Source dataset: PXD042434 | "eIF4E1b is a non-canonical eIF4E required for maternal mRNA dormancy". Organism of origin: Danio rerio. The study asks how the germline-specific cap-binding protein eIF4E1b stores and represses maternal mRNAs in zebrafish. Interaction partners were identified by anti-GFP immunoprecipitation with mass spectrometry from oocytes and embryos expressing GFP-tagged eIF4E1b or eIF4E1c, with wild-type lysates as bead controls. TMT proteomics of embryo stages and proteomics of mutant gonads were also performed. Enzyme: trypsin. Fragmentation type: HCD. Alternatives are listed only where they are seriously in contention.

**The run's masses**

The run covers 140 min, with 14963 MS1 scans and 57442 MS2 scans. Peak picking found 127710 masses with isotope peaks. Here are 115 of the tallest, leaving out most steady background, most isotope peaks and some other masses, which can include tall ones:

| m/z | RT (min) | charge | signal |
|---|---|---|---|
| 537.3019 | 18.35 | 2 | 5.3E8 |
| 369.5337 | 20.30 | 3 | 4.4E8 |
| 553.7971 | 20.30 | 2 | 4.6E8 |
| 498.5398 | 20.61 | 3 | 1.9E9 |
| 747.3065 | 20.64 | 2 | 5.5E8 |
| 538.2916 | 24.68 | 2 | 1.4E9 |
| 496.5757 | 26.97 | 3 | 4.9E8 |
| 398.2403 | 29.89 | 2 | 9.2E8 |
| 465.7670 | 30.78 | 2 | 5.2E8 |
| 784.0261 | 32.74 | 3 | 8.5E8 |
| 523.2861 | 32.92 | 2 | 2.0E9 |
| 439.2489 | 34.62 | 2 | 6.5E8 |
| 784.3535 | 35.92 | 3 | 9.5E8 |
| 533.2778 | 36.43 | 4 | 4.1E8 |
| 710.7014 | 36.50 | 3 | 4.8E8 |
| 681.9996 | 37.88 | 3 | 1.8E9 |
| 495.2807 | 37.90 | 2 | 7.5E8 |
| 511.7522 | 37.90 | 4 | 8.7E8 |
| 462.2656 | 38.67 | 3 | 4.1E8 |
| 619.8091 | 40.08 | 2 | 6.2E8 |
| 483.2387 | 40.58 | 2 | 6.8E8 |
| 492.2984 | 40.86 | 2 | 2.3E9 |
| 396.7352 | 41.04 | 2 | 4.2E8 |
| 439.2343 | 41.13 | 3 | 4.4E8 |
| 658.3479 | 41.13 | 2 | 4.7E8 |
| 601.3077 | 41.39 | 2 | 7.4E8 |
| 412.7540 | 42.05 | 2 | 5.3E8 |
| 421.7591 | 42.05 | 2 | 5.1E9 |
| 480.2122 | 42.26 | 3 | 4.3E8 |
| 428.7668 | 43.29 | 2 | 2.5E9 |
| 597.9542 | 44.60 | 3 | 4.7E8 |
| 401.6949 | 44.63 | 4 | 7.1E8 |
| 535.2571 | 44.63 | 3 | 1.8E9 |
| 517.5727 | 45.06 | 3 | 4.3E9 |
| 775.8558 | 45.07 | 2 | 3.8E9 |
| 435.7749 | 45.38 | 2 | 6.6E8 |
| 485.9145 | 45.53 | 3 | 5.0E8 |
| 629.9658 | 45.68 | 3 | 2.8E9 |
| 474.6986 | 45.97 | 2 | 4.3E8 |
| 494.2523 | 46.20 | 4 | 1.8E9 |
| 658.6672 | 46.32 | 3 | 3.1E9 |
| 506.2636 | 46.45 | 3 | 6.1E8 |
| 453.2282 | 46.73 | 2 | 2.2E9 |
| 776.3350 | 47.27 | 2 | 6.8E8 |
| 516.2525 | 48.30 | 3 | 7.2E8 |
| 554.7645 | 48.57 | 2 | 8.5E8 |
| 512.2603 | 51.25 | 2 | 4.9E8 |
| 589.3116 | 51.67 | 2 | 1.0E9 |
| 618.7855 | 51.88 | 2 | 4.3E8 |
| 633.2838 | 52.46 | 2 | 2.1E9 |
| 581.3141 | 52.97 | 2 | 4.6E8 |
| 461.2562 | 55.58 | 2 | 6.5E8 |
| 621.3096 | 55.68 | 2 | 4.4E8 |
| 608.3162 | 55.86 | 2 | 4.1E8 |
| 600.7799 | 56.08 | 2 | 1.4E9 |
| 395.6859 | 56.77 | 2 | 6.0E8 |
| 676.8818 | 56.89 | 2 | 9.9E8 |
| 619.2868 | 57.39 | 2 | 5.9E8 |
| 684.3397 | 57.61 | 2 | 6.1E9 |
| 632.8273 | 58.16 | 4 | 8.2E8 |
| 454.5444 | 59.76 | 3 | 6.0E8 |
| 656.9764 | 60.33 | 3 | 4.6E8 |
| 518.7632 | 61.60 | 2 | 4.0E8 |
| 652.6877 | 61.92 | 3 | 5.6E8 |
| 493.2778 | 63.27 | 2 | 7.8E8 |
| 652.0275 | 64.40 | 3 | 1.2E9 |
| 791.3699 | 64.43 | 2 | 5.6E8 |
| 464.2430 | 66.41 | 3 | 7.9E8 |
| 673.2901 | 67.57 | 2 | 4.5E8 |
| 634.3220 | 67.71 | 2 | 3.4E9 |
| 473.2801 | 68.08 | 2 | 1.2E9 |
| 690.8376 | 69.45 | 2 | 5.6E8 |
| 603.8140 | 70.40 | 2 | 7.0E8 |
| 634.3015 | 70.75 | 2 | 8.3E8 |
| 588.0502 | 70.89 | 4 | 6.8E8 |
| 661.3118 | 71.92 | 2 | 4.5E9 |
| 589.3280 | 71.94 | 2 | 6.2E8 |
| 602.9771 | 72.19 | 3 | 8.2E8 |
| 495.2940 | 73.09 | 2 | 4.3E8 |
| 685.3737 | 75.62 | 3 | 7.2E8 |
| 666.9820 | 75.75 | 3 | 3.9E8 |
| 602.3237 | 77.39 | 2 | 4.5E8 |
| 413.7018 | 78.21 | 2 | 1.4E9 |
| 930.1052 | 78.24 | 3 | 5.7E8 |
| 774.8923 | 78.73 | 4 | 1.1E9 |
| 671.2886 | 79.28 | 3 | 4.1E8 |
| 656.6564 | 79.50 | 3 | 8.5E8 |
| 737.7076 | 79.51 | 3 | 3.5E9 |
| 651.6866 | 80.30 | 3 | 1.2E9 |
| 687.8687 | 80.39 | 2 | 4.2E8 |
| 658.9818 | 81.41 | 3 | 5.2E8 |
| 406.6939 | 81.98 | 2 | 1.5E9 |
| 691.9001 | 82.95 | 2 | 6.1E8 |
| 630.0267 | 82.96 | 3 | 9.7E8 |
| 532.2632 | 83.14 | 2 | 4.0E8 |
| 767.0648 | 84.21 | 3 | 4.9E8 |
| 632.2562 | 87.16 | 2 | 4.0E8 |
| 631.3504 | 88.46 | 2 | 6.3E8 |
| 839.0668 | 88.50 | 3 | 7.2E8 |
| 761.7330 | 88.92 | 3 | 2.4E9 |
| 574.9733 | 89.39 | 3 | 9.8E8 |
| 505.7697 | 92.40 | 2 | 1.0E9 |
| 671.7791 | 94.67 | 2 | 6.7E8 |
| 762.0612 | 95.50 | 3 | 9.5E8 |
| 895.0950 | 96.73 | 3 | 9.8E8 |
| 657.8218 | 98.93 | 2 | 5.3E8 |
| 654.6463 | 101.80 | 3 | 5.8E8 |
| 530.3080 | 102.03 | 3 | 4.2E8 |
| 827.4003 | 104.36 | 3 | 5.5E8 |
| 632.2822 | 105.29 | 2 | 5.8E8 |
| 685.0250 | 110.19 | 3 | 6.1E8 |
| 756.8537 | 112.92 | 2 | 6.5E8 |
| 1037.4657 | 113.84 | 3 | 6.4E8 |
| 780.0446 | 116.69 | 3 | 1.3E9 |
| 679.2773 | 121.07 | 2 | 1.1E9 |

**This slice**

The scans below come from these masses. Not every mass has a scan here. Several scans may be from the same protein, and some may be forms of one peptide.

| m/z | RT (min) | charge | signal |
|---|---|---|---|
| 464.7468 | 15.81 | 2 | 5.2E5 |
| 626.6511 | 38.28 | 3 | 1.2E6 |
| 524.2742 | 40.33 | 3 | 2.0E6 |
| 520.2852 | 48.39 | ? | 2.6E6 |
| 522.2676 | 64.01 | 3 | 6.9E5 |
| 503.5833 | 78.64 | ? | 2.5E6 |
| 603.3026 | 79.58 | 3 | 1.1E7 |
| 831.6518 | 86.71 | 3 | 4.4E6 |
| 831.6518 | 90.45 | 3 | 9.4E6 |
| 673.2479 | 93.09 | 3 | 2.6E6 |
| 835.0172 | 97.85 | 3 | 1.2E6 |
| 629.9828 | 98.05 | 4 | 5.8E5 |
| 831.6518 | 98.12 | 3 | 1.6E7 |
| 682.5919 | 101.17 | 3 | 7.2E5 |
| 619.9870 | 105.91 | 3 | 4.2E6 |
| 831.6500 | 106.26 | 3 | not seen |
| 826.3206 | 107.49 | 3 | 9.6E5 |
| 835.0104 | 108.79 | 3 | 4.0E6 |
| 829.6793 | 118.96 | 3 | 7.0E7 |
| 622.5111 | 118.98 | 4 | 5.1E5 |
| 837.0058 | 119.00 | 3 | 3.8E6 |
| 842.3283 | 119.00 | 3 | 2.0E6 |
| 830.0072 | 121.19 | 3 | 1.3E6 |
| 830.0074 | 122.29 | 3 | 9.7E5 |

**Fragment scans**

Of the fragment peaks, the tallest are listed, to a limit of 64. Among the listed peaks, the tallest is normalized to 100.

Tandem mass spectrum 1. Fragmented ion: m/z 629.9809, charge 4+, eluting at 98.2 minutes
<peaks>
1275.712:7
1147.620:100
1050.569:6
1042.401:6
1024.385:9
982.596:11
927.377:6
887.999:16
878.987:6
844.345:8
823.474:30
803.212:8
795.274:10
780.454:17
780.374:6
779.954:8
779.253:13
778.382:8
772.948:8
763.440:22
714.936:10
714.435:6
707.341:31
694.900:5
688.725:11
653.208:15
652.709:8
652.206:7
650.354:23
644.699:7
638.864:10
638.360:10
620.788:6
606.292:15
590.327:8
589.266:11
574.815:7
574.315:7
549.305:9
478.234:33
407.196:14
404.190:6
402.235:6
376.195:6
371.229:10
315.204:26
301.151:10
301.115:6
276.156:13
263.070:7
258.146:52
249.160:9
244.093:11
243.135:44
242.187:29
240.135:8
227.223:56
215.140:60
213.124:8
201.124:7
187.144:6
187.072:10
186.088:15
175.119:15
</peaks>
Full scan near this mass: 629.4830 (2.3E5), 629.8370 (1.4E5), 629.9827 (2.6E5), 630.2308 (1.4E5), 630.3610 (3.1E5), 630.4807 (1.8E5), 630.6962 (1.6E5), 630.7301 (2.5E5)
Match: NADM[+15.9949]SEDMQQDAVDC[+45.9877]ATQAMEK plus an aluminium ion in place of three protons (+23.958 Da), site not determined
P(correct): 0.35
Peak assignments: b2 186.088, y2-H2O 258.146, y2 276.156, b3 301.115, internal-ATQ 301.151, y3 407.196, y4 478.234, y5-NH3 589.266, y5 606.292, y6 707.341, y7 778.382, b7 803.212, y8 927.377, y9-H2O 1024.385, y9 1042.401

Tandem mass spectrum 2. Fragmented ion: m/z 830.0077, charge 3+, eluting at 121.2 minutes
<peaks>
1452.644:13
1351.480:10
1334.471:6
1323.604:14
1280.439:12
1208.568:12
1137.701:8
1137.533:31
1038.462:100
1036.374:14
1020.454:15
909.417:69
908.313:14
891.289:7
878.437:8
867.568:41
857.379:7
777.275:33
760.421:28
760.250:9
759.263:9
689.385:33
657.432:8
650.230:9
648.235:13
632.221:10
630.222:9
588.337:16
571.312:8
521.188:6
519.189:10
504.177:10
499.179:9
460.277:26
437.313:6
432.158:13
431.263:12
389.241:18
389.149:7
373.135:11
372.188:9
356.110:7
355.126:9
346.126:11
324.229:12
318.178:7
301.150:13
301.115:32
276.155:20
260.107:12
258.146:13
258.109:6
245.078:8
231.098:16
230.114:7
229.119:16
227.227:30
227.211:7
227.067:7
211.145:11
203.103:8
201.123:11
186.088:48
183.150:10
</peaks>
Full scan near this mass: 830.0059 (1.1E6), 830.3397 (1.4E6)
Match: NADMSEEMQQ[+0.9840]DAVEC[+45.9877]ATQALEK
P(correct): 0.85
Peak assignments: b2 186.088, internal-VE-CO 201.123, internal-VE 229.119, internal-TQ 230.114, internal-Q[+0.9840]D 245.078, internal-QQ[+0.9840] 258.109, y2-H2O 258.146, internal-MQ 260.107, y2 276.155, b3 301.115, internal-ATQ 301.150, internal-SEE 346.126, internal-ATQA 372.188, internal-QQ[+0.9840]D 373.135, internal-EMQ 389.149, y3 389.241, b4 432.158, y4 460.277, internal-MQQ[+0.9840]D 504.177, b5 519.189, y5-NH3 571.312, y5 588.337, b6-H2O 630.222, b6 648.235, y6 689.385, b7-H2O 759.263, b7-NH3 760.250, y7 760.421, b7 777.275, b8-NH3 891.289, b8 908.313, y8 909.417, y9-H2O 1020.454, b9 1036.374, y9 1038.462, y10 1137.533, y11 1208.568, b11 1280.439, y12 1323.604, b12 1351.480, y13 1452.644

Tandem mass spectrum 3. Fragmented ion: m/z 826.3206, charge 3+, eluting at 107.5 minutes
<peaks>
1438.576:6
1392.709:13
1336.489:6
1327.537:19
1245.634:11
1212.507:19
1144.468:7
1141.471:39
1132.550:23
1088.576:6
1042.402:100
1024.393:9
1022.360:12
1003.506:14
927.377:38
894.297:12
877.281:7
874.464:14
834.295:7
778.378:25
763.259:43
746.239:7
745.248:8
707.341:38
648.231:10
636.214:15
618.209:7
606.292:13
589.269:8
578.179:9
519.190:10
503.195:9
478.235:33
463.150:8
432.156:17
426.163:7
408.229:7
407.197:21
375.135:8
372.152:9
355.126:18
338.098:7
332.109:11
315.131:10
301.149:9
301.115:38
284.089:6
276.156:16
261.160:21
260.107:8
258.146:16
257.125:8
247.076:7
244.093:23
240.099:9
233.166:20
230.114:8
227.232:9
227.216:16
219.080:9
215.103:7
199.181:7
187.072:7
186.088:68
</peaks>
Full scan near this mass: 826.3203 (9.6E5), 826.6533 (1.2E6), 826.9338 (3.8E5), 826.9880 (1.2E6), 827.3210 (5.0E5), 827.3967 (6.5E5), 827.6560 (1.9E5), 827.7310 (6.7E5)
Match: NADMSEDMQQDAVDC[+45.9877]ATQAMEK
P(correct): 0.90
Peak assignments: b2 186.088, internal-AD 187.072, internal-VD 215.103, internal-MS 219.080, internal-TQ 230.114, internal-QD 244.093, internal-DM 247.076, internal-QQ 257.125, y2-H2O 258.146, internal-MQ 260.107, y2 276.156, b3-NH3 284.089, b3 301.115, internal-ATQ 301.149, internal-QDA 315.131, internal-SED 332.109, internal-QQD 372.152, internal-DMQ 375.135, y3 407.197, b4 432.156, internal-DMSE 463.150, y4 478.235, internal-DMQQ 503.195, b5 519.190, y5-NH3 589.269, y5 606.292, b6 648.231, y6 707.341, b7-H2O 745.248, b7-NH3 746.239, b7 763.259, y7 778.378, b8-NH3 877.281, b8 894.297, y8 927.377, b9 1022.360, y9-H2O 1024.393, y9 1042.402, y10 1141.471, y11 1212.507, y12 1327.537, b12 1336.489, y13-NH3 1438.576

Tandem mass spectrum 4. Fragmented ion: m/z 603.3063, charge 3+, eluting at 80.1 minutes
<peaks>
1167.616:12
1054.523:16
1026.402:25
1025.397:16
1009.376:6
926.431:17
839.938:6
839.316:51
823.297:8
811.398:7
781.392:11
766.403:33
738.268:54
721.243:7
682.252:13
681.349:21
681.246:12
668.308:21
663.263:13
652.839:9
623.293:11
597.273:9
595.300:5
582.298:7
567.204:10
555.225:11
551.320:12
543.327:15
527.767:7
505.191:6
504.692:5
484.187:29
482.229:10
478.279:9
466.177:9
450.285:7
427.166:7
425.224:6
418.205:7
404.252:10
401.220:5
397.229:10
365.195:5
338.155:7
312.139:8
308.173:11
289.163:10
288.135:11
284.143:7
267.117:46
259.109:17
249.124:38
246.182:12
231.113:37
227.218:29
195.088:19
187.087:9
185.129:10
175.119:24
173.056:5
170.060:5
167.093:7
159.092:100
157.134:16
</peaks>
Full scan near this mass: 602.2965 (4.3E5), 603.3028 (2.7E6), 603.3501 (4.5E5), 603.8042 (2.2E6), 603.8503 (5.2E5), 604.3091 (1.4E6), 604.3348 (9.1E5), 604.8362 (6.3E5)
Match: EFGLGHIKDEMFGTVK
P(correct): 0.99
Peak assignments: y2 246.182, a2 249.124, b2-H2O 259.109, internal-LGH 308.173, internal-GLGH 365.195, y4 404.252, y9++ 527.767, y5 551.320, b6-H2O 623.293, y11++ 652.839, y12++ 681.349, y14++ 766.403, y7 811.398, y15++ 839.938, y8 926.431, y9 1054.523, y10 1167.616

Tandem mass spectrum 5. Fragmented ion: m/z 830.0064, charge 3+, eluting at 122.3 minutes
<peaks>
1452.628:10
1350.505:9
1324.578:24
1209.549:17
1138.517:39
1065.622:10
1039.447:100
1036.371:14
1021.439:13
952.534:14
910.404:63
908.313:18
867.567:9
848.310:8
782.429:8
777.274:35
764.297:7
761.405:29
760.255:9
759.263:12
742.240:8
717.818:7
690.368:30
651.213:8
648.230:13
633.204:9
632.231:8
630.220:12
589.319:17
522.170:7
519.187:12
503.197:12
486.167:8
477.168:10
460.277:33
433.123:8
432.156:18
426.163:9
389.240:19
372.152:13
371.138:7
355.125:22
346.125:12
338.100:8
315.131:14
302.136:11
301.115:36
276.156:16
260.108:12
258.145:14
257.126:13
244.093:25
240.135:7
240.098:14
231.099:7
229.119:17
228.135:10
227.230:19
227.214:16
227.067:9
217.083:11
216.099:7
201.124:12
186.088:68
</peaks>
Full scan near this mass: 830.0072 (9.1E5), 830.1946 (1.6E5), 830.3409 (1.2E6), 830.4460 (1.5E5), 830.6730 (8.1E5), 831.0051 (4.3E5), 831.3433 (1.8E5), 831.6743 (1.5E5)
Same precursor as scan 2. A modification may sit on another residue here, which would move the fragments between the two sites. Shared peaks include scan 2's b6, b7, b8, b9, y2, y3, y4 and y13.
Match: NADMSEEMQQDAVEC[+45.9877]ATQ[+0.9840]ALEK
P(correct): 0.90
Peak assignments: b2 186.088, internal-VE-CO 201.124, internal-QD-CO 216.099, internal-SE 217.083, internal-VE 229.119, internal-TQ[+0.9840] 231.099, internal-QD 244.093, internal-QQ 257.126, y2-H2O 258.145, internal-MQ 260.108, y2 276.156, b3 301.115, internal-ATQ[+0.9840] 302.136, internal-QDA 315.131, internal-SEE 346.125, internal-QQD 372.152, y3 389.240, b4 432.156, y4 460.277, internal-MSEE 477.168, internal-MQQD 503.197, b5 519.187, y5 589.319, b6-H2O 630.220, b6 648.230, y6 690.368, y13-H2O++ 717.818, b7-H2O 759.263, y7 761.405, b7 777.274, b8 908.313, y8 910.404, y9-H2O 1021.439, b9 1036.371, y9 1039.447, y10 1138.517, y11 1209.549, y12 1324.578, b12 1350.505, y13 1452.628

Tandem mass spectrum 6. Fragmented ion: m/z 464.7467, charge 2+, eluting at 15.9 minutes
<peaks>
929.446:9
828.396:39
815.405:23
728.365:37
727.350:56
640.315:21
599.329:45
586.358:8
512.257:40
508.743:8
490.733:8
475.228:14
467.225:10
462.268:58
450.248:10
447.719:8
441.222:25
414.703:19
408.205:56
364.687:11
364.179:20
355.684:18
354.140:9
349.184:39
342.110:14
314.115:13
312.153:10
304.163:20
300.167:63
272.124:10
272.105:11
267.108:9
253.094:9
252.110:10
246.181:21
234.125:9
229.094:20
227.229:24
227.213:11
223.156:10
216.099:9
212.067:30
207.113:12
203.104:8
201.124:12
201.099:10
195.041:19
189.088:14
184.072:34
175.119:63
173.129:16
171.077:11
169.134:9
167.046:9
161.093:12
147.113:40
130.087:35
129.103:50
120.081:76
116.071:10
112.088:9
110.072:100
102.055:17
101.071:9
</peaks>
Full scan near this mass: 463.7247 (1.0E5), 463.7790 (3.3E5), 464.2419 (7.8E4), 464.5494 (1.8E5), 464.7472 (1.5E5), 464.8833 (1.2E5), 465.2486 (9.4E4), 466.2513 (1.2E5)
Match: LSEHLSSR
P(correct): 0.99
Peak assignments: imm. E 102.055, imm. H 110.072, imm. R-NH3 112.088, a2 173.129, y1 175.119, b2 201.124, y5++ 300.167, b3-H2O 312.153, y3 349.184, internal-SEH 354.140, y6-H2O++ 355.684, y6++ 364.687, y7++ 408.205, y4 462.268, b4 467.225, y5 599.329, y6 728.365, y7 815.405

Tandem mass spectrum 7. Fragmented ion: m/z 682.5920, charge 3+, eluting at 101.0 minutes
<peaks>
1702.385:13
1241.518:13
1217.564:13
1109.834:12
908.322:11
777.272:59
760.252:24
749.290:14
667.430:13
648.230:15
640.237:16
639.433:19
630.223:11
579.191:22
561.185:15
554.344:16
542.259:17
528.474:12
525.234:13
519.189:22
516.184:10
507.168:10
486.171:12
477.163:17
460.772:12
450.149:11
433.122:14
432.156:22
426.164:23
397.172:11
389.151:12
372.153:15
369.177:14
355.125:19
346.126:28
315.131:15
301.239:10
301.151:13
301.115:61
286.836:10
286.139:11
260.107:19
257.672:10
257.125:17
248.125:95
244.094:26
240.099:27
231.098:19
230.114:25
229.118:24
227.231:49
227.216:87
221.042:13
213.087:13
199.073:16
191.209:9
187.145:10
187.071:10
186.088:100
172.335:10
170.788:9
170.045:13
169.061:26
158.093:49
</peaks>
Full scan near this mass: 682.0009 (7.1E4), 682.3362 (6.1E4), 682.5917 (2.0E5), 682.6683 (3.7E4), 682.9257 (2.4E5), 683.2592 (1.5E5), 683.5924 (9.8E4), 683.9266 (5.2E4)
Against scan 5, this peptide measures about 442.24 Da lighter. The peaks in common include that scan's b2, b3, b4, b5, b6, b7 and b8. Shifted by that mass: that scan's y6 to 248.125 (y2 here).
Match: NADMSEEMQQDAVEC[+45.9877]ATQ
P(correct): 0.90
Peak assignments: a2 158.093, b2-NH3 169.061, b2 186.088, internal-AD 187.071, internal-C[+45.9877]A 221.042, internal-VE 229.118, y2-H2O 230.114, y2-NH3 231.098, internal-QD 244.094, y2 248.125, internal-QQ 257.125, internal-MQ 260.107, internal-DAV 286.139, b3 301.115, y3-H2O 301.151, internal-QDA 315.131, internal-SEE 346.126, internal-QQD 372.153, internal-EMQ 389.151, b4 432.156, y4-H2O 450.149, internal-MSEE 477.163, b5 519.189, y5-H2O 579.191, b6-H2O 630.223, b6 648.230, b7-NH3 760.252, b7 777.272, b8 908.322

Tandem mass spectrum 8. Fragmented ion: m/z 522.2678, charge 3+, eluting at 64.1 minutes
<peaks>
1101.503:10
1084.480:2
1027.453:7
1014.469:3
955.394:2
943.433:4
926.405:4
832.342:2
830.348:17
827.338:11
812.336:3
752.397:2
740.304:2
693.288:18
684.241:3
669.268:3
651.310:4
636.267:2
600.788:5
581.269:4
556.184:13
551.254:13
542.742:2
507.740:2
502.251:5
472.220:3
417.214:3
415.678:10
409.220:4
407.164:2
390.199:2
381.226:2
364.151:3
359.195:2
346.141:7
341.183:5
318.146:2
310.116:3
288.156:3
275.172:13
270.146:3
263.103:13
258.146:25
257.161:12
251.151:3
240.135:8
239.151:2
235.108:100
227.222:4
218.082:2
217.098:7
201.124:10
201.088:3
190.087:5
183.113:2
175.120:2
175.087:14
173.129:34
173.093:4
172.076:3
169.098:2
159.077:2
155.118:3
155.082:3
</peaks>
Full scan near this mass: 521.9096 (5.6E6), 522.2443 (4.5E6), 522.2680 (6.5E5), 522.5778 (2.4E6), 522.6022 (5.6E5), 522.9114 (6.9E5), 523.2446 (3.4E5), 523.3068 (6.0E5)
Match: EAAEELGIHIPEEK
P(correct): 0.60
Peak assignments: a2 173.093, b2 201.088, y2-H2O 258.146, y4 502.251, y6 752.397
Likely also present: DFTVSALHGDMDQK, 3+, precursor 521.91. Ions: b2 263.103, y2 275.172, b3 364.151, y3 390.199, y5 636.267, y6 693.288, y7 830.348, y8 943.433, y9 1014.469, y10 1101.503

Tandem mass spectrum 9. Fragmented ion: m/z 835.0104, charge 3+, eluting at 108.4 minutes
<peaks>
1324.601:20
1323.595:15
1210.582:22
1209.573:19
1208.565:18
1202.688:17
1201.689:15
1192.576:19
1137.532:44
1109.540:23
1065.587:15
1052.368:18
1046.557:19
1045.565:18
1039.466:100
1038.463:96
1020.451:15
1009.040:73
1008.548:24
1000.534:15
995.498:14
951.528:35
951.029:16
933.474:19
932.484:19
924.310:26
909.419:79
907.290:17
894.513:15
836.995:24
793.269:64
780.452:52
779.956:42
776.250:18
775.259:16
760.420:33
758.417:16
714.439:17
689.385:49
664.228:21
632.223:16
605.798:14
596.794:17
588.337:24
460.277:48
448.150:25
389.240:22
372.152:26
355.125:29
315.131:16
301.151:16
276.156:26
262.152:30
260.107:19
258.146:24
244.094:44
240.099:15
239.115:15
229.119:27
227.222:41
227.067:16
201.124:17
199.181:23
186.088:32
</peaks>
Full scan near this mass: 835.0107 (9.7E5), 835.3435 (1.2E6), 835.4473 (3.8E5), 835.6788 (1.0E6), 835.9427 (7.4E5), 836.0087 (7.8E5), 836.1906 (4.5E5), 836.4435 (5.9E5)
Relative to scan 2, this peptide measures about 15.01 Da heavier. Shared peaks include scan 2's y5, y6, y7, y8, y9, y10, y11 and y12.
Match: NADM[+15.9949]SEEMQQDAVEC[+45.9877]ATQALEK
P(correct): 0.90
Peak assignments: b2 186.088, internal-VE-CO 201.124, internal-VE 229.119, internal-QD 244.094, y2-H2O 258.146, internal-MQ 260.107, y2 276.156, internal-ATQ 301.151, internal-QDA 315.131, internal-QQD 372.152, y3 389.240, b4 448.150, y4 460.277, y5 588.337, b6 664.228, y6 689.385, y7 760.420, b7-H2O 775.259, b7-NH3 776.250, b7 793.269, b8-NH3 907.290, y8 909.419, b8 924.310, y9-H2O 1020.451, y9 1038.463, y9 M+1 1039.466, b9 1052.368, y10 1137.532, y11 1208.565, y11 M+1 1209.573, y11 M+2 1210.582, y12 1323.595, y12 M+1 1324.601

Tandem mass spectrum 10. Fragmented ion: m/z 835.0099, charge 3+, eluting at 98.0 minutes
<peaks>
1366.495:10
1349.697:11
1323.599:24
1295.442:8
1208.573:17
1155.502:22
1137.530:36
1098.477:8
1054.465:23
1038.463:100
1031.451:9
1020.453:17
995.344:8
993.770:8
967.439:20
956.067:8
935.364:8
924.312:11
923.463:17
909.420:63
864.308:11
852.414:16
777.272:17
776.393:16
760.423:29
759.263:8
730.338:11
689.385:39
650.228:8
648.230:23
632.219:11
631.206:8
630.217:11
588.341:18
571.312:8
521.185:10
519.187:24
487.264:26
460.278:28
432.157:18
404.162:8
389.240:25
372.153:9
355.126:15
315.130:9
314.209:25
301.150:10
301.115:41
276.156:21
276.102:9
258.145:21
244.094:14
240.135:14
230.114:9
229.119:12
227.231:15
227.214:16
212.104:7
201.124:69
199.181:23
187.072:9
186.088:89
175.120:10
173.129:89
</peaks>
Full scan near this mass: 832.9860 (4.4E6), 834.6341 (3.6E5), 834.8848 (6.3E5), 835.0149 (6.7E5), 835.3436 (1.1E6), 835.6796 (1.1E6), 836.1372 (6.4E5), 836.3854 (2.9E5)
The same precursor as scan 9, but 10 min earlier. A modification may sit on another residue here, which would move the fragments between the two sites. Shared peaks include that scan's y5, y6, y7, y8, y9, y10, y11 and y12.
Match: NADMSEEM[+15.9949]QQDAVEC[+45.9877]ATQALEK
P(correct): 0.90
Peak assignments: b2 186.088, internal-AD 187.072, internal-VE-CO 201.124, internal-TQ-H2O 212.104, internal-VE 229.119, internal-TQ 230.114, internal-QD 244.094, y2-H2O 258.145, internal-M[+15.9949]Q 276.102, y2 276.156, b3 301.115, internal-ATQ 301.150, internal-QDA 315.130, internal-QQD 372.153, y3 389.240, a4 404.162, b4 432.157, y4 460.278, b5 519.187, y5-NH3 571.312, y5 588.341, b6-H2O 630.217, b6-NH3 631.206, b6 648.230, y6 689.385, b7-H2O 759.263, y7 760.423, b7 777.272, y8 909.420, b8 924.312, y9-H2O 1020.453, y9 1038.463, y10 1137.530, y11 1208.573, y12 1323.599, b12 1366.495

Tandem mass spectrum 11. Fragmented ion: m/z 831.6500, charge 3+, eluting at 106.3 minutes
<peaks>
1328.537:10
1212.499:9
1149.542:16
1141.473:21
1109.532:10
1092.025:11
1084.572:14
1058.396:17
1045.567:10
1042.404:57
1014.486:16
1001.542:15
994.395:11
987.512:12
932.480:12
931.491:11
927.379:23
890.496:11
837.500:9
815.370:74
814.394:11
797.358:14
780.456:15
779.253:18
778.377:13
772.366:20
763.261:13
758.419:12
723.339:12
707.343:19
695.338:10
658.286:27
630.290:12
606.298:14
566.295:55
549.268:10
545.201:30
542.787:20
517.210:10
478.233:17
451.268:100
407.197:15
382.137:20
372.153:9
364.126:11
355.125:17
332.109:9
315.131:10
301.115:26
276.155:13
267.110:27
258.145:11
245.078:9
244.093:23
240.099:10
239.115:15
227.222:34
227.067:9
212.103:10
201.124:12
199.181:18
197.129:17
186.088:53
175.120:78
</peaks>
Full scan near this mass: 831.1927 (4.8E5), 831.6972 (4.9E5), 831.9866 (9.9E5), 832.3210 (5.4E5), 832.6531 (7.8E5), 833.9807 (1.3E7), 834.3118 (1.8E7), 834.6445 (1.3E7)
Against scan 3, the neutral mass is about 15.99 Da heavier. The peaks in common include that scan's y4, y5, y6, y7, y8, y9, y10 and y11.
Match: NADMSEDM[+15.9949]QQDAVDC[+45.9877]ATQAMEK
P(correct): 0.50
Other possibilities: NADM[+15.9949]SEDMQQDAVDC[+45.9877]ATQAMEK, 0.40
The peaks do not settle the modification site.
Peak assignments (first sequence): b2 186.088, y2-H2O 258.145, y2 276.155, b3 301.115, internal-QDA 315.131, internal-SED 332.109, internal-QQD 372.153, y3 407.197, y4 478.233, y5 606.298, y6 707.343, b7 763.261, y7 778.377, y8 927.379, y9 1042.404, y10 1141.473, y11 1212.499

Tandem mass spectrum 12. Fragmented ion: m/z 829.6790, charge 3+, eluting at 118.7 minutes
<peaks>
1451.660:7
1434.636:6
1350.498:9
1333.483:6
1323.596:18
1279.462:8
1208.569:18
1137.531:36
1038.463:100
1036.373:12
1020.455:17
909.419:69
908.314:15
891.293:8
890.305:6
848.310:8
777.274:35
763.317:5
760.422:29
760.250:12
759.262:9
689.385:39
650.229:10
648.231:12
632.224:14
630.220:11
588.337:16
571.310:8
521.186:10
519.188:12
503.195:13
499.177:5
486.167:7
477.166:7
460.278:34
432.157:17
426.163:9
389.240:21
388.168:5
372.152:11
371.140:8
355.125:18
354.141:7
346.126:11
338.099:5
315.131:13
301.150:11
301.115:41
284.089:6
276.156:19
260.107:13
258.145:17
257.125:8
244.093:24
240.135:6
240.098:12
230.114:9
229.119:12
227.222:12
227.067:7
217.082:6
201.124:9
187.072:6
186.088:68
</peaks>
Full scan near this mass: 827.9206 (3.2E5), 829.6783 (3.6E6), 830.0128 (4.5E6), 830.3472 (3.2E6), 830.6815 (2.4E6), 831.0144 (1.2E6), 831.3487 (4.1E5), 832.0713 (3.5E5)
Against scan 5, this peptide measures about 0.98 Da lighter. Shared peaks include that scan's b6, b7, b8, b9, b12, y2, y3 and y4. Moved by the same mass: scan 5's y5 to 588.337, y6 to 689.385, y7 to 760.422, y8 to 909.419, y9 to 1038.463.
Match: NADMSEEMQQDAVEC[+45.9877]ATQALEK
P(correct): 0.90
Peak assignments: b2 186.088, internal-AD 187.072, internal-VE-CO 201.124, internal-SE 217.082, internal-VE 229.119, internal-TQ 230.114, internal-QD 244.093, internal-QQ 257.125, y2-H2O 258.145, internal-MQ 260.107, y2 276.156, b3-NH3 284.089, b3 301.115, internal-ATQ 301.150, internal-QDA 315.131, internal-SEE 346.126, internal-QQD 372.152, internal-MQQ 388.168, y3 389.240, b4 432.157, y4 460.278, internal-MSEE 477.166, internal-MQQD 503.195, b5 519.188, y5-NH3 571.310, y5 588.337, b6-H2O 630.220, b6 648.231, y6 689.385, b7-H2O 759.262, b7-NH3 760.250, y7 760.422, b7 777.274, b8-H2O 890.305, b8-NH3 891.293, b8 908.314, y8 909.419, y9-H2O 1020.455, b9 1036.373, y9 1038.463, y10 1137.531, y11 1208.569, b11 1279.462, y12 1323.596, b12 1350.498, y13-NH3 1434.636, y13 1451.660

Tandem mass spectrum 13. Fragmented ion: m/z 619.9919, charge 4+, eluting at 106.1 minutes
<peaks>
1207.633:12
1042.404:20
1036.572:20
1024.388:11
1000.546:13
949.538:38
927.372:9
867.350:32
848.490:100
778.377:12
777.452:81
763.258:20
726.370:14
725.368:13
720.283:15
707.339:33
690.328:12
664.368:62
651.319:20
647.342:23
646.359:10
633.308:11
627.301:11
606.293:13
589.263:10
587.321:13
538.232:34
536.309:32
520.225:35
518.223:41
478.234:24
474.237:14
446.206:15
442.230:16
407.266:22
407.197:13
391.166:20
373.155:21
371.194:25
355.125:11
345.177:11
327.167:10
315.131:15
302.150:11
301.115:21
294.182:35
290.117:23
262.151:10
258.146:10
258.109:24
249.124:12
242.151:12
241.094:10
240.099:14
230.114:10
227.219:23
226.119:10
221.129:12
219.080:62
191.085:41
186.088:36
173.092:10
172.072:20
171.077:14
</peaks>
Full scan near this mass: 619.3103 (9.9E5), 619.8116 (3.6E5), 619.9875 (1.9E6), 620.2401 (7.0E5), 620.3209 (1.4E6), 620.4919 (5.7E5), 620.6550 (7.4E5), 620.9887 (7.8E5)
Same neutral mass as scan 3, at another charge. Shared peaks include that scan's b7, y3, y4, y5, y6, y7, y8 and y9.
Match: NADMSEDMQQDAVDC[+45.9877]ATQAMEK
P(correct): 0.90
Peak assignments: b2 186.088, y2-H2O 258.146, b3 301.115, y3 407.197, y4 478.234, y5-NH3 589.263, y5 606.293, y6 707.339, b7 763.258, y7 778.377, y8 927.372, y9-H2O 1024.388, y9 1042.404

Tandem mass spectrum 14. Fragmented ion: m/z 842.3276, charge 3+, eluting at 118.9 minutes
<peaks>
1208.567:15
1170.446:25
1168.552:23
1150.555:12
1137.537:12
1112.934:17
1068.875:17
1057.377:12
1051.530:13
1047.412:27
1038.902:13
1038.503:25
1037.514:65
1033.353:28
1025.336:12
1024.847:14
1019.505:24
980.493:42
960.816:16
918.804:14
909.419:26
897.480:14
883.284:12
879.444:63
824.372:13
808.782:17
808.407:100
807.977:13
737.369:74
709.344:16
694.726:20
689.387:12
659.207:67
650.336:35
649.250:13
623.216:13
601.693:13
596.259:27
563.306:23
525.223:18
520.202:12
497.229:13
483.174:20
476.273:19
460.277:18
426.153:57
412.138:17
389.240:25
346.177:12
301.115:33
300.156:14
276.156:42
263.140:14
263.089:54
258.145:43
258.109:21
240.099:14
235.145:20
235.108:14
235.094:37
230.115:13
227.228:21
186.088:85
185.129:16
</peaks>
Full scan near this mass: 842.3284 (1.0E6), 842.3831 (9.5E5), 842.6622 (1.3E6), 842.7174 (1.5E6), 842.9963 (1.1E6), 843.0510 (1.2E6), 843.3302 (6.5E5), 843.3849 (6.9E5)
Match: NADMSEEMQQDAVEC[+45.9877]ATQALEK + a calcium ion in place of two protons (+37.947 Da) (site open)
P(correct): 0.40
Peak assignments: b2 186.088, y2-H2O 258.145, y2 276.156, internal-AVE 300.156, b3 301.115, y3 389.240, y4 460.277, y6 689.387, y8 909.419, y18-NH3++ 1038.902, y18++ 1047.412, y19++ 1112.934, y10 1137.537, y20++ 1170.446, y11 1208.567

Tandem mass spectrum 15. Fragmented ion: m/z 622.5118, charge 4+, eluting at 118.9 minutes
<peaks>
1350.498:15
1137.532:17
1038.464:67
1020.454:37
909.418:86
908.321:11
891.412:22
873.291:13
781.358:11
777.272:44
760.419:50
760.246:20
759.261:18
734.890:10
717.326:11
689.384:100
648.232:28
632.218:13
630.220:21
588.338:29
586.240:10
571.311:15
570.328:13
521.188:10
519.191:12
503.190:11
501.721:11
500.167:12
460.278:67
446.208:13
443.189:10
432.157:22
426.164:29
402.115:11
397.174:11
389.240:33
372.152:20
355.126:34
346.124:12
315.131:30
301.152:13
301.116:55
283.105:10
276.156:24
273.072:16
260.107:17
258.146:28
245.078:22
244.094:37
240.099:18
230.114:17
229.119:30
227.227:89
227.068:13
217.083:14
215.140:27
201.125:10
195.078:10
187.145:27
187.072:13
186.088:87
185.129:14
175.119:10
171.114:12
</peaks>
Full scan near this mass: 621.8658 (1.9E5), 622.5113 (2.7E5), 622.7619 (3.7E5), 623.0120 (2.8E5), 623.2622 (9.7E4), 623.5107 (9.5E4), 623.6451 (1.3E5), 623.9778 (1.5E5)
The same neutral mass as scan 12, in a different charge state and at about the same time. Recurring here: scan 12's y3, y4, y5, y6, y7, y8, y9 and y10.
Match: NADMSEEMQQDAVEC[+45.9877]ATQALEK
P(correct): 0.90
Peak assignments: internal-AV 171.114, internal-AL 185.129, b2 186.088, internal-AD 187.072, internal-VE-CO 201.125, internal-SE 217.083, internal-VE 229.119, internal-TQ 230.114, internal-QD 244.094, y2-H2O 258.146, internal-MQ 260.107, y2 276.156, b3-H2O 283.105, b3 301.116, internal-ATQ 301.152, internal-QDA 315.131, internal-SEE 346.124, internal-QQD 372.152, y3 389.240, b4 432.157, internal-QQDA 443.189, y8-H2O++ 446.208, y4 460.278, internal-MQQD 503.190, b5 519.191, y5-H2O 570.328, y5-NH3 571.311, y5 588.338, b6-H2O 630.220, b6 648.232, y6 689.384, y13-H2O++ 717.326, b7-H2O 759.261, b7-NH3 760.246, y7 760.419, b7 777.272, y14-H2O++ 781.358, y8-H2O 891.412, b8 908.321, y8 909.418, y9-H2O 1020.454, y9 1038.464, y10 1137.532, b12 1350.498

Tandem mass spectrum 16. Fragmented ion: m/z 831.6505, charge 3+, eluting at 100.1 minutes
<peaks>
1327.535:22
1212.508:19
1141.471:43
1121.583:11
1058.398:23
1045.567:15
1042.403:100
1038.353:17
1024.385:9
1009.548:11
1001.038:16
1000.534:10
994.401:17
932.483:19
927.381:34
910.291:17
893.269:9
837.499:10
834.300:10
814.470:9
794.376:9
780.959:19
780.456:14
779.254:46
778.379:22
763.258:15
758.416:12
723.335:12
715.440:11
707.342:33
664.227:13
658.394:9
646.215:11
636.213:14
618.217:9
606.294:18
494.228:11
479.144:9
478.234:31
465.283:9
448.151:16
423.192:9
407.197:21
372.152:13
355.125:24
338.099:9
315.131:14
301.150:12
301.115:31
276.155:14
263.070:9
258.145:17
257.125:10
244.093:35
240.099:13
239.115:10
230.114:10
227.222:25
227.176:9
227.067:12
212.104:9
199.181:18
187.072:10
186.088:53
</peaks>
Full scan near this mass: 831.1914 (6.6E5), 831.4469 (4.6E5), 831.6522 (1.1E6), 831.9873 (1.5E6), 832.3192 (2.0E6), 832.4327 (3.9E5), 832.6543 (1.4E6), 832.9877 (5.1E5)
Against scan 3, this peptide measures about 15.99 Da heavier. The peaks in common include scan 3's y5, y6, y7, y8, y9, y10, y11 and y12. Moved by the same mass: scan 3's b4 to 448.151, b6 to 664.227, b7 to 779.254, b8 to 910.291, b9 to 1038.353.
Match: NADM[+15.9949]SEDMQQDAVDC[+45.9877]ATQAMEK
P(correct): 0.90
Peak assignments: b2 186.088, internal-AD 187.072, internal-TQ-H2O 212.104, internal-TQ 230.114, internal-QD 244.093, internal-QQ 257.125, y2-H2O 258.145, internal-DM[+15.9949] 263.070, y2 276.155, b3 301.115, internal-ATQ 301.150, internal-QDA 315.131, internal-QQD 372.152, y3 407.197, b4 448.151, y4 478.234, internal-DM[+15.9949]SE 479.144, y5 606.294, b6-H2O 646.215, b6 664.227, y6 707.342, y7 778.379, b7 779.254, b8-NH3 893.269, b8 910.291, y8 927.381, y9-H2O 1024.385, b9 1038.353, y9 1042.403, y10 1141.471, y11 1212.508, y12 1327.535

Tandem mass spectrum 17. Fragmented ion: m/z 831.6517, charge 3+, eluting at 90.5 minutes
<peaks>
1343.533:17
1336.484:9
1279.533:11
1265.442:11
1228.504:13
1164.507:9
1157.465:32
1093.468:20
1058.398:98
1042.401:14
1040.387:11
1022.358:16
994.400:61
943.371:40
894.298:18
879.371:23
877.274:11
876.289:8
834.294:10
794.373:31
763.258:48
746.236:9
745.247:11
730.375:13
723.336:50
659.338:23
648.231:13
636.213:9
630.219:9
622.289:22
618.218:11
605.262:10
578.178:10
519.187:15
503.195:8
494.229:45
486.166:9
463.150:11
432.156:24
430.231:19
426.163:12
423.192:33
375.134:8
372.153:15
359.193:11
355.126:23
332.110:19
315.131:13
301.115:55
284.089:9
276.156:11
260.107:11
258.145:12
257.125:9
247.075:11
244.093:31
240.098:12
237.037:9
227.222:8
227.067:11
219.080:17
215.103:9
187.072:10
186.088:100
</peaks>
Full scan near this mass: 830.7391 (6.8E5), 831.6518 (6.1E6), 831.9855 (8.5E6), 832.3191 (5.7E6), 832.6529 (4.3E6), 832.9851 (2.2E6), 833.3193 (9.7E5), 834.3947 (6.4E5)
Same precursor as scan 16, but 10 min earlier. A modification may sit on another residue here, which would move the fragments between the two sites. Shared peaks include scan 16's b2, b3 and y2.
Match: NADMSEDMQQDAVDC[+45.9877]ATQAM[+15.9949]EK
P(correct): 0.90
Peak assignments: b2 186.088, internal-AD 187.072, internal-VD 215.103, internal-MS 219.080, internal-QD 244.093, internal-DM 247.075, internal-QQ 257.125, y2-H2O 258.145, internal-MQ 260.107, y2 276.156, b3-NH3 284.089, b3 301.115, internal-QDA 315.131, internal-SED 332.110, y3-CH4SO 359.193, internal-QQD 372.153, internal-DMQ 375.134, y3 423.192, y4-CH4SO 430.231, b4 432.156, internal-DMSE 463.150, y4 494.229, internal-DMQQ 503.195, b5 519.187, y5-NH3 605.262, y5 622.289, b6-H2O 630.219, b6 648.231, y6-CH4SO 659.338, y6 723.336, y7-CH4SO 730.375, b7-H2O 745.247, b7-NH3 746.236, b7 763.258, y7 794.373, b8-H2O 876.289, b8-NH3 877.274, y8-CH4SO 879.371, b8 894.298, y8 943.371, y9-CH4SO 994.400, b9 1022.358, y9-H2O 1040.387, y9 1058.398, y10-CH4SO 1093.468, y10 1157.465, y11-CH4SO 1164.507, y11 1228.504, b11 1265.442, y12-CH4SO 1279.533, b12 1336.484, y12 1343.533

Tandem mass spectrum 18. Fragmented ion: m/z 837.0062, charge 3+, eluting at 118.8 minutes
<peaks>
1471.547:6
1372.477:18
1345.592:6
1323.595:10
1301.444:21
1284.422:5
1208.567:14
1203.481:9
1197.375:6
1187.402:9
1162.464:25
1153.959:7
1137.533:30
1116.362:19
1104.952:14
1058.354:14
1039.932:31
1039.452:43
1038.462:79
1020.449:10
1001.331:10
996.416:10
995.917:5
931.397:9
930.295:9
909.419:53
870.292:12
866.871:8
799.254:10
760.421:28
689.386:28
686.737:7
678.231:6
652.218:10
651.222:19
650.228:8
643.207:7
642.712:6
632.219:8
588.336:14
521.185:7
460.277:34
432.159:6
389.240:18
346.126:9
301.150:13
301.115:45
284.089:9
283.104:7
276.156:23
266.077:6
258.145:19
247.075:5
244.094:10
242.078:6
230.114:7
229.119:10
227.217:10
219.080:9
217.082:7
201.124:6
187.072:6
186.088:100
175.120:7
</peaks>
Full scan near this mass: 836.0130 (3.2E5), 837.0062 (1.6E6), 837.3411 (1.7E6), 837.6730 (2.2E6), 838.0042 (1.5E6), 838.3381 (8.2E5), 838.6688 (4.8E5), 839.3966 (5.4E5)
Match: not identified

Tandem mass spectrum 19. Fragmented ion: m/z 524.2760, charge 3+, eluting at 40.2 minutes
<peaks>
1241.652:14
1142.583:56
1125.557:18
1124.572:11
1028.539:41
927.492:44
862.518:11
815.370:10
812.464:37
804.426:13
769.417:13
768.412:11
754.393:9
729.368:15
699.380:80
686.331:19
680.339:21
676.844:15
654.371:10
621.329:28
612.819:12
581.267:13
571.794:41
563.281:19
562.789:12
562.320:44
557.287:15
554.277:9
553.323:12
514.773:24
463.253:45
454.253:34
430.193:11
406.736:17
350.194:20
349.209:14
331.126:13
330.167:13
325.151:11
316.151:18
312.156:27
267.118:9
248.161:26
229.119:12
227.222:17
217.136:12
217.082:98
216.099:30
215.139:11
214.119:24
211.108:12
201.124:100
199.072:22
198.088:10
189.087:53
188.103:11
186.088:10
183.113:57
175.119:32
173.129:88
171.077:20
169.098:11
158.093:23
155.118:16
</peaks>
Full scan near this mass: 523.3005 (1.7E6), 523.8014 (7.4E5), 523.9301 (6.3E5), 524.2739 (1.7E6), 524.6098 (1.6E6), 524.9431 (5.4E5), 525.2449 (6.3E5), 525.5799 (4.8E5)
Match: LSEVNTDIHVNTTK
P(correct): 0.99
Peak assignments: a2 173.129, b2-H2O 183.113, internal-NT-CO 188.103, internal-SE-CO 189.087, internal-NT-H2O 198.088, internal-SE-H2O 199.072, b2 201.124, internal-EV-H2O 211.108, internal-VN 214.119, internal-NT 216.099, internal-SE 217.082, internal-EV 229.119, y2 248.161, b3-H2O 312.156, internal-SEV 316.151, b3 330.167, internal-NTD 331.126, y3 349.209, y6++ 350.194, y7++ 406.736, internal-SEVN 430.193, y4 463.253, y9++ 514.773, y5 562.320, y10-H2O++ 562.789, y10-NH3++ 563.281, y10++ 571.794, y11-NH3++ 612.819, y11++ 621.329, y12-H2O++ 676.844, y6 699.380, y13++ 729.368, y7 812.464, y8 927.492, y9 1028.539, y10-H2O 1124.572, y10-NH3 1125.557, y10 1142.583, y11 1241.652

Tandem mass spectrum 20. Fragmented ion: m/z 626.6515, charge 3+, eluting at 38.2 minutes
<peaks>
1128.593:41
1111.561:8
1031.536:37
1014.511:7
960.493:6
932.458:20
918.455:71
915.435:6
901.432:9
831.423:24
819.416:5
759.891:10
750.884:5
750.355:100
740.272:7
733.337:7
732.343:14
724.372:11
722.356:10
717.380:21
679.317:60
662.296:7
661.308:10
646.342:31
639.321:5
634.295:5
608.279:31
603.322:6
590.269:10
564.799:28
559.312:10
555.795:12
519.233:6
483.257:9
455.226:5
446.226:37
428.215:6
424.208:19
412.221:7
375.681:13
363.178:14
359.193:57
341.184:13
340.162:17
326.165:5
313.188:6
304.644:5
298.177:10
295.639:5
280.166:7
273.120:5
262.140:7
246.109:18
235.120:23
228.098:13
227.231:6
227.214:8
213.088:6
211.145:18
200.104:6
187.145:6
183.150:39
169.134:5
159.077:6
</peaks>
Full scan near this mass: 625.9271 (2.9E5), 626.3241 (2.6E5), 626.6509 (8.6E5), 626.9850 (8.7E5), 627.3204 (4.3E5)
Match: unidentified

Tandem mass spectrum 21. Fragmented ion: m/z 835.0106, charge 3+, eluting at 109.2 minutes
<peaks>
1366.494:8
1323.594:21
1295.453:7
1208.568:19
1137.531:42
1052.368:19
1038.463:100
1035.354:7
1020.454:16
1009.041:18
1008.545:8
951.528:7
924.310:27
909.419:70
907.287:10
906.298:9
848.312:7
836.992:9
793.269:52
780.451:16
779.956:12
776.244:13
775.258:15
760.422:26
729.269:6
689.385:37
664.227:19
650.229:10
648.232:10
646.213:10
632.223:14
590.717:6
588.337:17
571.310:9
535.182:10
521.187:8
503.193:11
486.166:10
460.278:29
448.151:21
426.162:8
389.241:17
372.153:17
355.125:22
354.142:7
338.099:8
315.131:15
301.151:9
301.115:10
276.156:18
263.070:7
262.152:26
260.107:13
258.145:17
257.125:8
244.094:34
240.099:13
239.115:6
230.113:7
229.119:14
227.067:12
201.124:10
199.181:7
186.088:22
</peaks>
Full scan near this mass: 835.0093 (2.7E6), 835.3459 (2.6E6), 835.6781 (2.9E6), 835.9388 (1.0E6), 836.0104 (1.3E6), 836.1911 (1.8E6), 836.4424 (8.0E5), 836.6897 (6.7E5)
The same precursor as scan 9. Recurring here: scan 9's y5, y6, y7, y8, y9, y10, y11 and y12.
Match: NADM[+15.9949]SEEMQQDAVEC[+45.9877]ATQALEK
P(correct): 0.90
Peak assignments: b2 186.088, internal-VE-CO 201.124, internal-VE 229.119, internal-TQ 230.113, internal-QD 244.094, internal-QQ 257.125, y2-H2O 258.145, internal-MQ 260.107, internal-DM[+15.9949] 263.070, y2 276.156, b3 301.115, internal-ATQ 301.151, internal-QDA 315.131, internal-QQD 372.153, y3 389.241, b4 448.151, y4 460.278, internal-MQQD 503.193, b5 535.182, y5-NH3 571.310, y5 588.337, b6-H2O 646.213, b6 664.227, y6 689.385, b7-CH4SO 729.269, y7 760.422, b7-H2O 775.258, b7-NH3 776.244, b7 793.269, b8-H2O 906.298, b8-NH3 907.287, y8 909.419, b8 924.310, y9-H2O 1020.454, y9 1038.463, b9 1052.368, y10 1137.531, y11 1208.568, b11 1295.453, y12 1323.594, b12 1366.494

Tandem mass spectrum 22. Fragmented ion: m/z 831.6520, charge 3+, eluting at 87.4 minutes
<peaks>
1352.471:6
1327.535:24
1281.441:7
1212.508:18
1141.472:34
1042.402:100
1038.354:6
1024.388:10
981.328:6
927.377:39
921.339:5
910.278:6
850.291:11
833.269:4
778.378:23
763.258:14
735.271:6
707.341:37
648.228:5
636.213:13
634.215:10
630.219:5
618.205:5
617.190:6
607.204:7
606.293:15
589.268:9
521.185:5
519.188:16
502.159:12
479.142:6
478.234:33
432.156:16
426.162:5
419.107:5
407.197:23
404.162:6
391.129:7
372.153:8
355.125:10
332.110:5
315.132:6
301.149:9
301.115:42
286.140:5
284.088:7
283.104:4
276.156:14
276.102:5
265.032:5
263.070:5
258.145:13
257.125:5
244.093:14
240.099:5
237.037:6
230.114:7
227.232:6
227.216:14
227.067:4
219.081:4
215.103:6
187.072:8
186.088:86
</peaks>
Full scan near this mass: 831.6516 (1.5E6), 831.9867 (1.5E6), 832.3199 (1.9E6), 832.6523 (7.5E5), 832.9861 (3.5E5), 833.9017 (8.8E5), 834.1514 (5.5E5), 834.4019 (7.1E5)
Same precursor as scan 17, but 3 min earlier. A modification may sit on another residue here, which would move the fragments between the two sites. Shared peaks include that scan's b2, b3, b4, b5, b6, b7 and y2.
Match: NADMSEDM[+15.9949]QQDAVDC[+45.9877]ATQAMEK
P(correct): 0.90
Peak assignments: b2 186.088, internal-AD 187.072, internal-VD 215.103, internal-MS 219.081, internal-TQ 230.114, internal-DC[+45.9877]-CO 237.037, internal-QD 244.093, internal-QQ 257.125, y2-H2O 258.145, internal-DM[+15.9949] 263.070, internal-DC[+45.9877] 265.032, internal-M[+15.9949]Q 276.102, y2 276.156, b3-H2O 283.104, b3-NH3 284.088, internal-DAV 286.140, b3 301.115, internal-ATQ 301.149, internal-QDA 315.132, internal-SED 332.110, internal-QQD 372.153, internal-DM[+15.9949]Q 391.129, a4 404.162, y3 407.197, b4 432.156, y4 478.234, internal-SEDM[+15.9949] 479.142, b5-NH3 502.159, b5 519.188, y5-NH3 589.268, y5 606.293, b6-H2O 630.219, b6 648.228, y6 707.341, b7 763.258, y7 778.378, y8 927.377, y9-H2O 1024.388, b9 1038.354, y9 1042.402, y10 1141.472, y11 1212.508, b11 1281.441, y12 1327.535, b12 1352.471

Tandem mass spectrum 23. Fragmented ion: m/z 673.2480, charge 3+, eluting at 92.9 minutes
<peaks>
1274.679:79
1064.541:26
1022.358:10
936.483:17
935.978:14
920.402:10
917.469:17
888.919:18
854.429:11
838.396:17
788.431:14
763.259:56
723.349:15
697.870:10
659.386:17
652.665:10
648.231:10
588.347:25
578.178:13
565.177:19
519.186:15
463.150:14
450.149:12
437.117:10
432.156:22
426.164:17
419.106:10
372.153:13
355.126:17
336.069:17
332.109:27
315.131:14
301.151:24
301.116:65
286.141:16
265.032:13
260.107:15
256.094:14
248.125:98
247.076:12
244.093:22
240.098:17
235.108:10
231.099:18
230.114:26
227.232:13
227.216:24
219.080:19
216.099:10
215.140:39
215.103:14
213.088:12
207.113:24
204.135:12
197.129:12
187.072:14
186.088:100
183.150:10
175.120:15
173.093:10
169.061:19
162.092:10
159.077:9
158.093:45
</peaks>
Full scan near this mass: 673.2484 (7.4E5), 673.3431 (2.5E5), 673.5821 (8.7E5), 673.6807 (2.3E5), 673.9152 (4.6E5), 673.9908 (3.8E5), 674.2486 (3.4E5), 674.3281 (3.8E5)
Compared with scan 13, the neutral mass is about 459.22 Da lighter. The peaks in common include that scan's b2, b3 and b7. Shifted by that mass: scan 13's y6 to 248.125 (y2 here).
Match: NADMSEDMQQDAVDC[+45.9877]ATQ
P(correct): 0.90
Peak assignments: a2 158.093, b2-NH3 169.061, b2 186.088, y2-H2O 230.114, y2-NH3 231.099, y2 248.125, internal-DAV 286.141, b3 301.116, y3-H2O 301.151, internal-QDA 315.131, internal-SED 332.109, internal-DC[+45.9877]A 336.069, internal-QQD 372.153, b4 432.156, internal-DC[+45.9877]AT 437.117, y4-H2O 450.149, internal-DMSE 463.150, b5 519.186, y5-H2O 565.177, b6 648.231, b7 763.259, b9 1022.358

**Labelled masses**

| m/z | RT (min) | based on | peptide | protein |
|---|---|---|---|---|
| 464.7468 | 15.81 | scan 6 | LSEHLSSR | arfgef2 |
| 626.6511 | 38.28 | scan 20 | unknown | - |
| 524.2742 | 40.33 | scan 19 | LSEVNTDIHVNTTK | twf1a |
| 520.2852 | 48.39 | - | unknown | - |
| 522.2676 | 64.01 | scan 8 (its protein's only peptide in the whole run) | EAAEELGIHIPEEK (uncertain) | nudt8, if the peptide is right (rests on one peptide) |
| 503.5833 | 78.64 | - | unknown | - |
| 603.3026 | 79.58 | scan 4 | EFGLGHIKDEMFGTVK | twf1a |
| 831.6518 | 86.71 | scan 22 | NADMSEDM[+15.9949]QQDAVDC[+45.9877]ATQAMEK | dynll2a |
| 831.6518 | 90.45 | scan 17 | NADMSEDMQQDAVDC[+45.9877]ATQAM[+15.9949]EK | dynll2a |
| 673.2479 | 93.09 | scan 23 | NADMSEDMQQDAVDC[+45.9877]ATQ | dynll2a |
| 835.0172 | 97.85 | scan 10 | NADMSEEM[+15.9949]QQDAVEC[+45.9877]ATQALEK | a variant or close relative of dynll2a |
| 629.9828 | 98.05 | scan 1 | NADM[+15.9949]SEDMQQDAVDC[+45.9877]ATQAMEK, carrying an aluminium ion in place of three protons (+23.958 Da) at an undetermined site (only a guess) | dynll2a, if the peptide is right |
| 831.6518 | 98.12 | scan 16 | NADM[+15.9949]SEDMQQDAVDC[+45.9877]ATQAMEK | dynll2a |
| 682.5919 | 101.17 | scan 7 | NADMSEEMQQDAVEC[+45.9877]ATQ | a variant or close relative of dynll2a |
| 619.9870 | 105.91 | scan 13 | NADMSEDMQQDAVDC[+45.9877]ATQAMEK | dynll2a |
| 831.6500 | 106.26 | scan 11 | NADMSEDM[+15.9949]QQDAVDC[+45.9877]ATQAMEK (site uncertain) | dynll2a |
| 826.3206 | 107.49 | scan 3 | NADMSEDMQQDAVDC[+45.9877]ATQAMEK | dynll2a |
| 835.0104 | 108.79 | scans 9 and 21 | NADM[+15.9949]SEEMQQDAVEC[+45.9877]ATQALEK | a variant or close relative of dynll2a |
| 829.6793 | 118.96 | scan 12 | NADMSEEMQQDAVEC[+45.9877]ATQALEK | a variant or close relative of dynll2a |
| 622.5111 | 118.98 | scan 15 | NADMSEEMQQDAVEC[+45.9877]ATQALEK | a variant or close relative of dynll2a |
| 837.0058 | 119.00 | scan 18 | unknown | - |
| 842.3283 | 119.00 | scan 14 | NADMSEEMQQDAVEC[+45.9877]ATQALEK, carrying a calcium ion in place of two protons (+37.947 Da) at an undetermined site (only a guess) | a variant or close relative of dynll2a, if the peptide is right |
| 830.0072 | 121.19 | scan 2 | NADMSEEMQQ[+0.9840]DAVEC[+45.9877]ATQALEK | a variant or close relative of dynll2a |
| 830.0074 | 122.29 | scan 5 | NADMSEEMQQDAVEC[+45.9877]ATQ[+0.9840]ALEK | a variant or close relative of dynll2a |

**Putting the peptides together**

- Scans 2, 3, 5, 7, 9, 10, 11, 12, 13, 15, 16, 17, 21, 22 and 23: 4 peptides of Dynein light chain (dynll2a, Q7SZP6) or of its close relatives. Scans 1 and 14 may belong here too.
- Scans 4 and 19: 2 peptides of Twinfilin-1 (twf1a, Q6PEI5). These scans cover residues 111-126 and 159-172 of its 350 residues.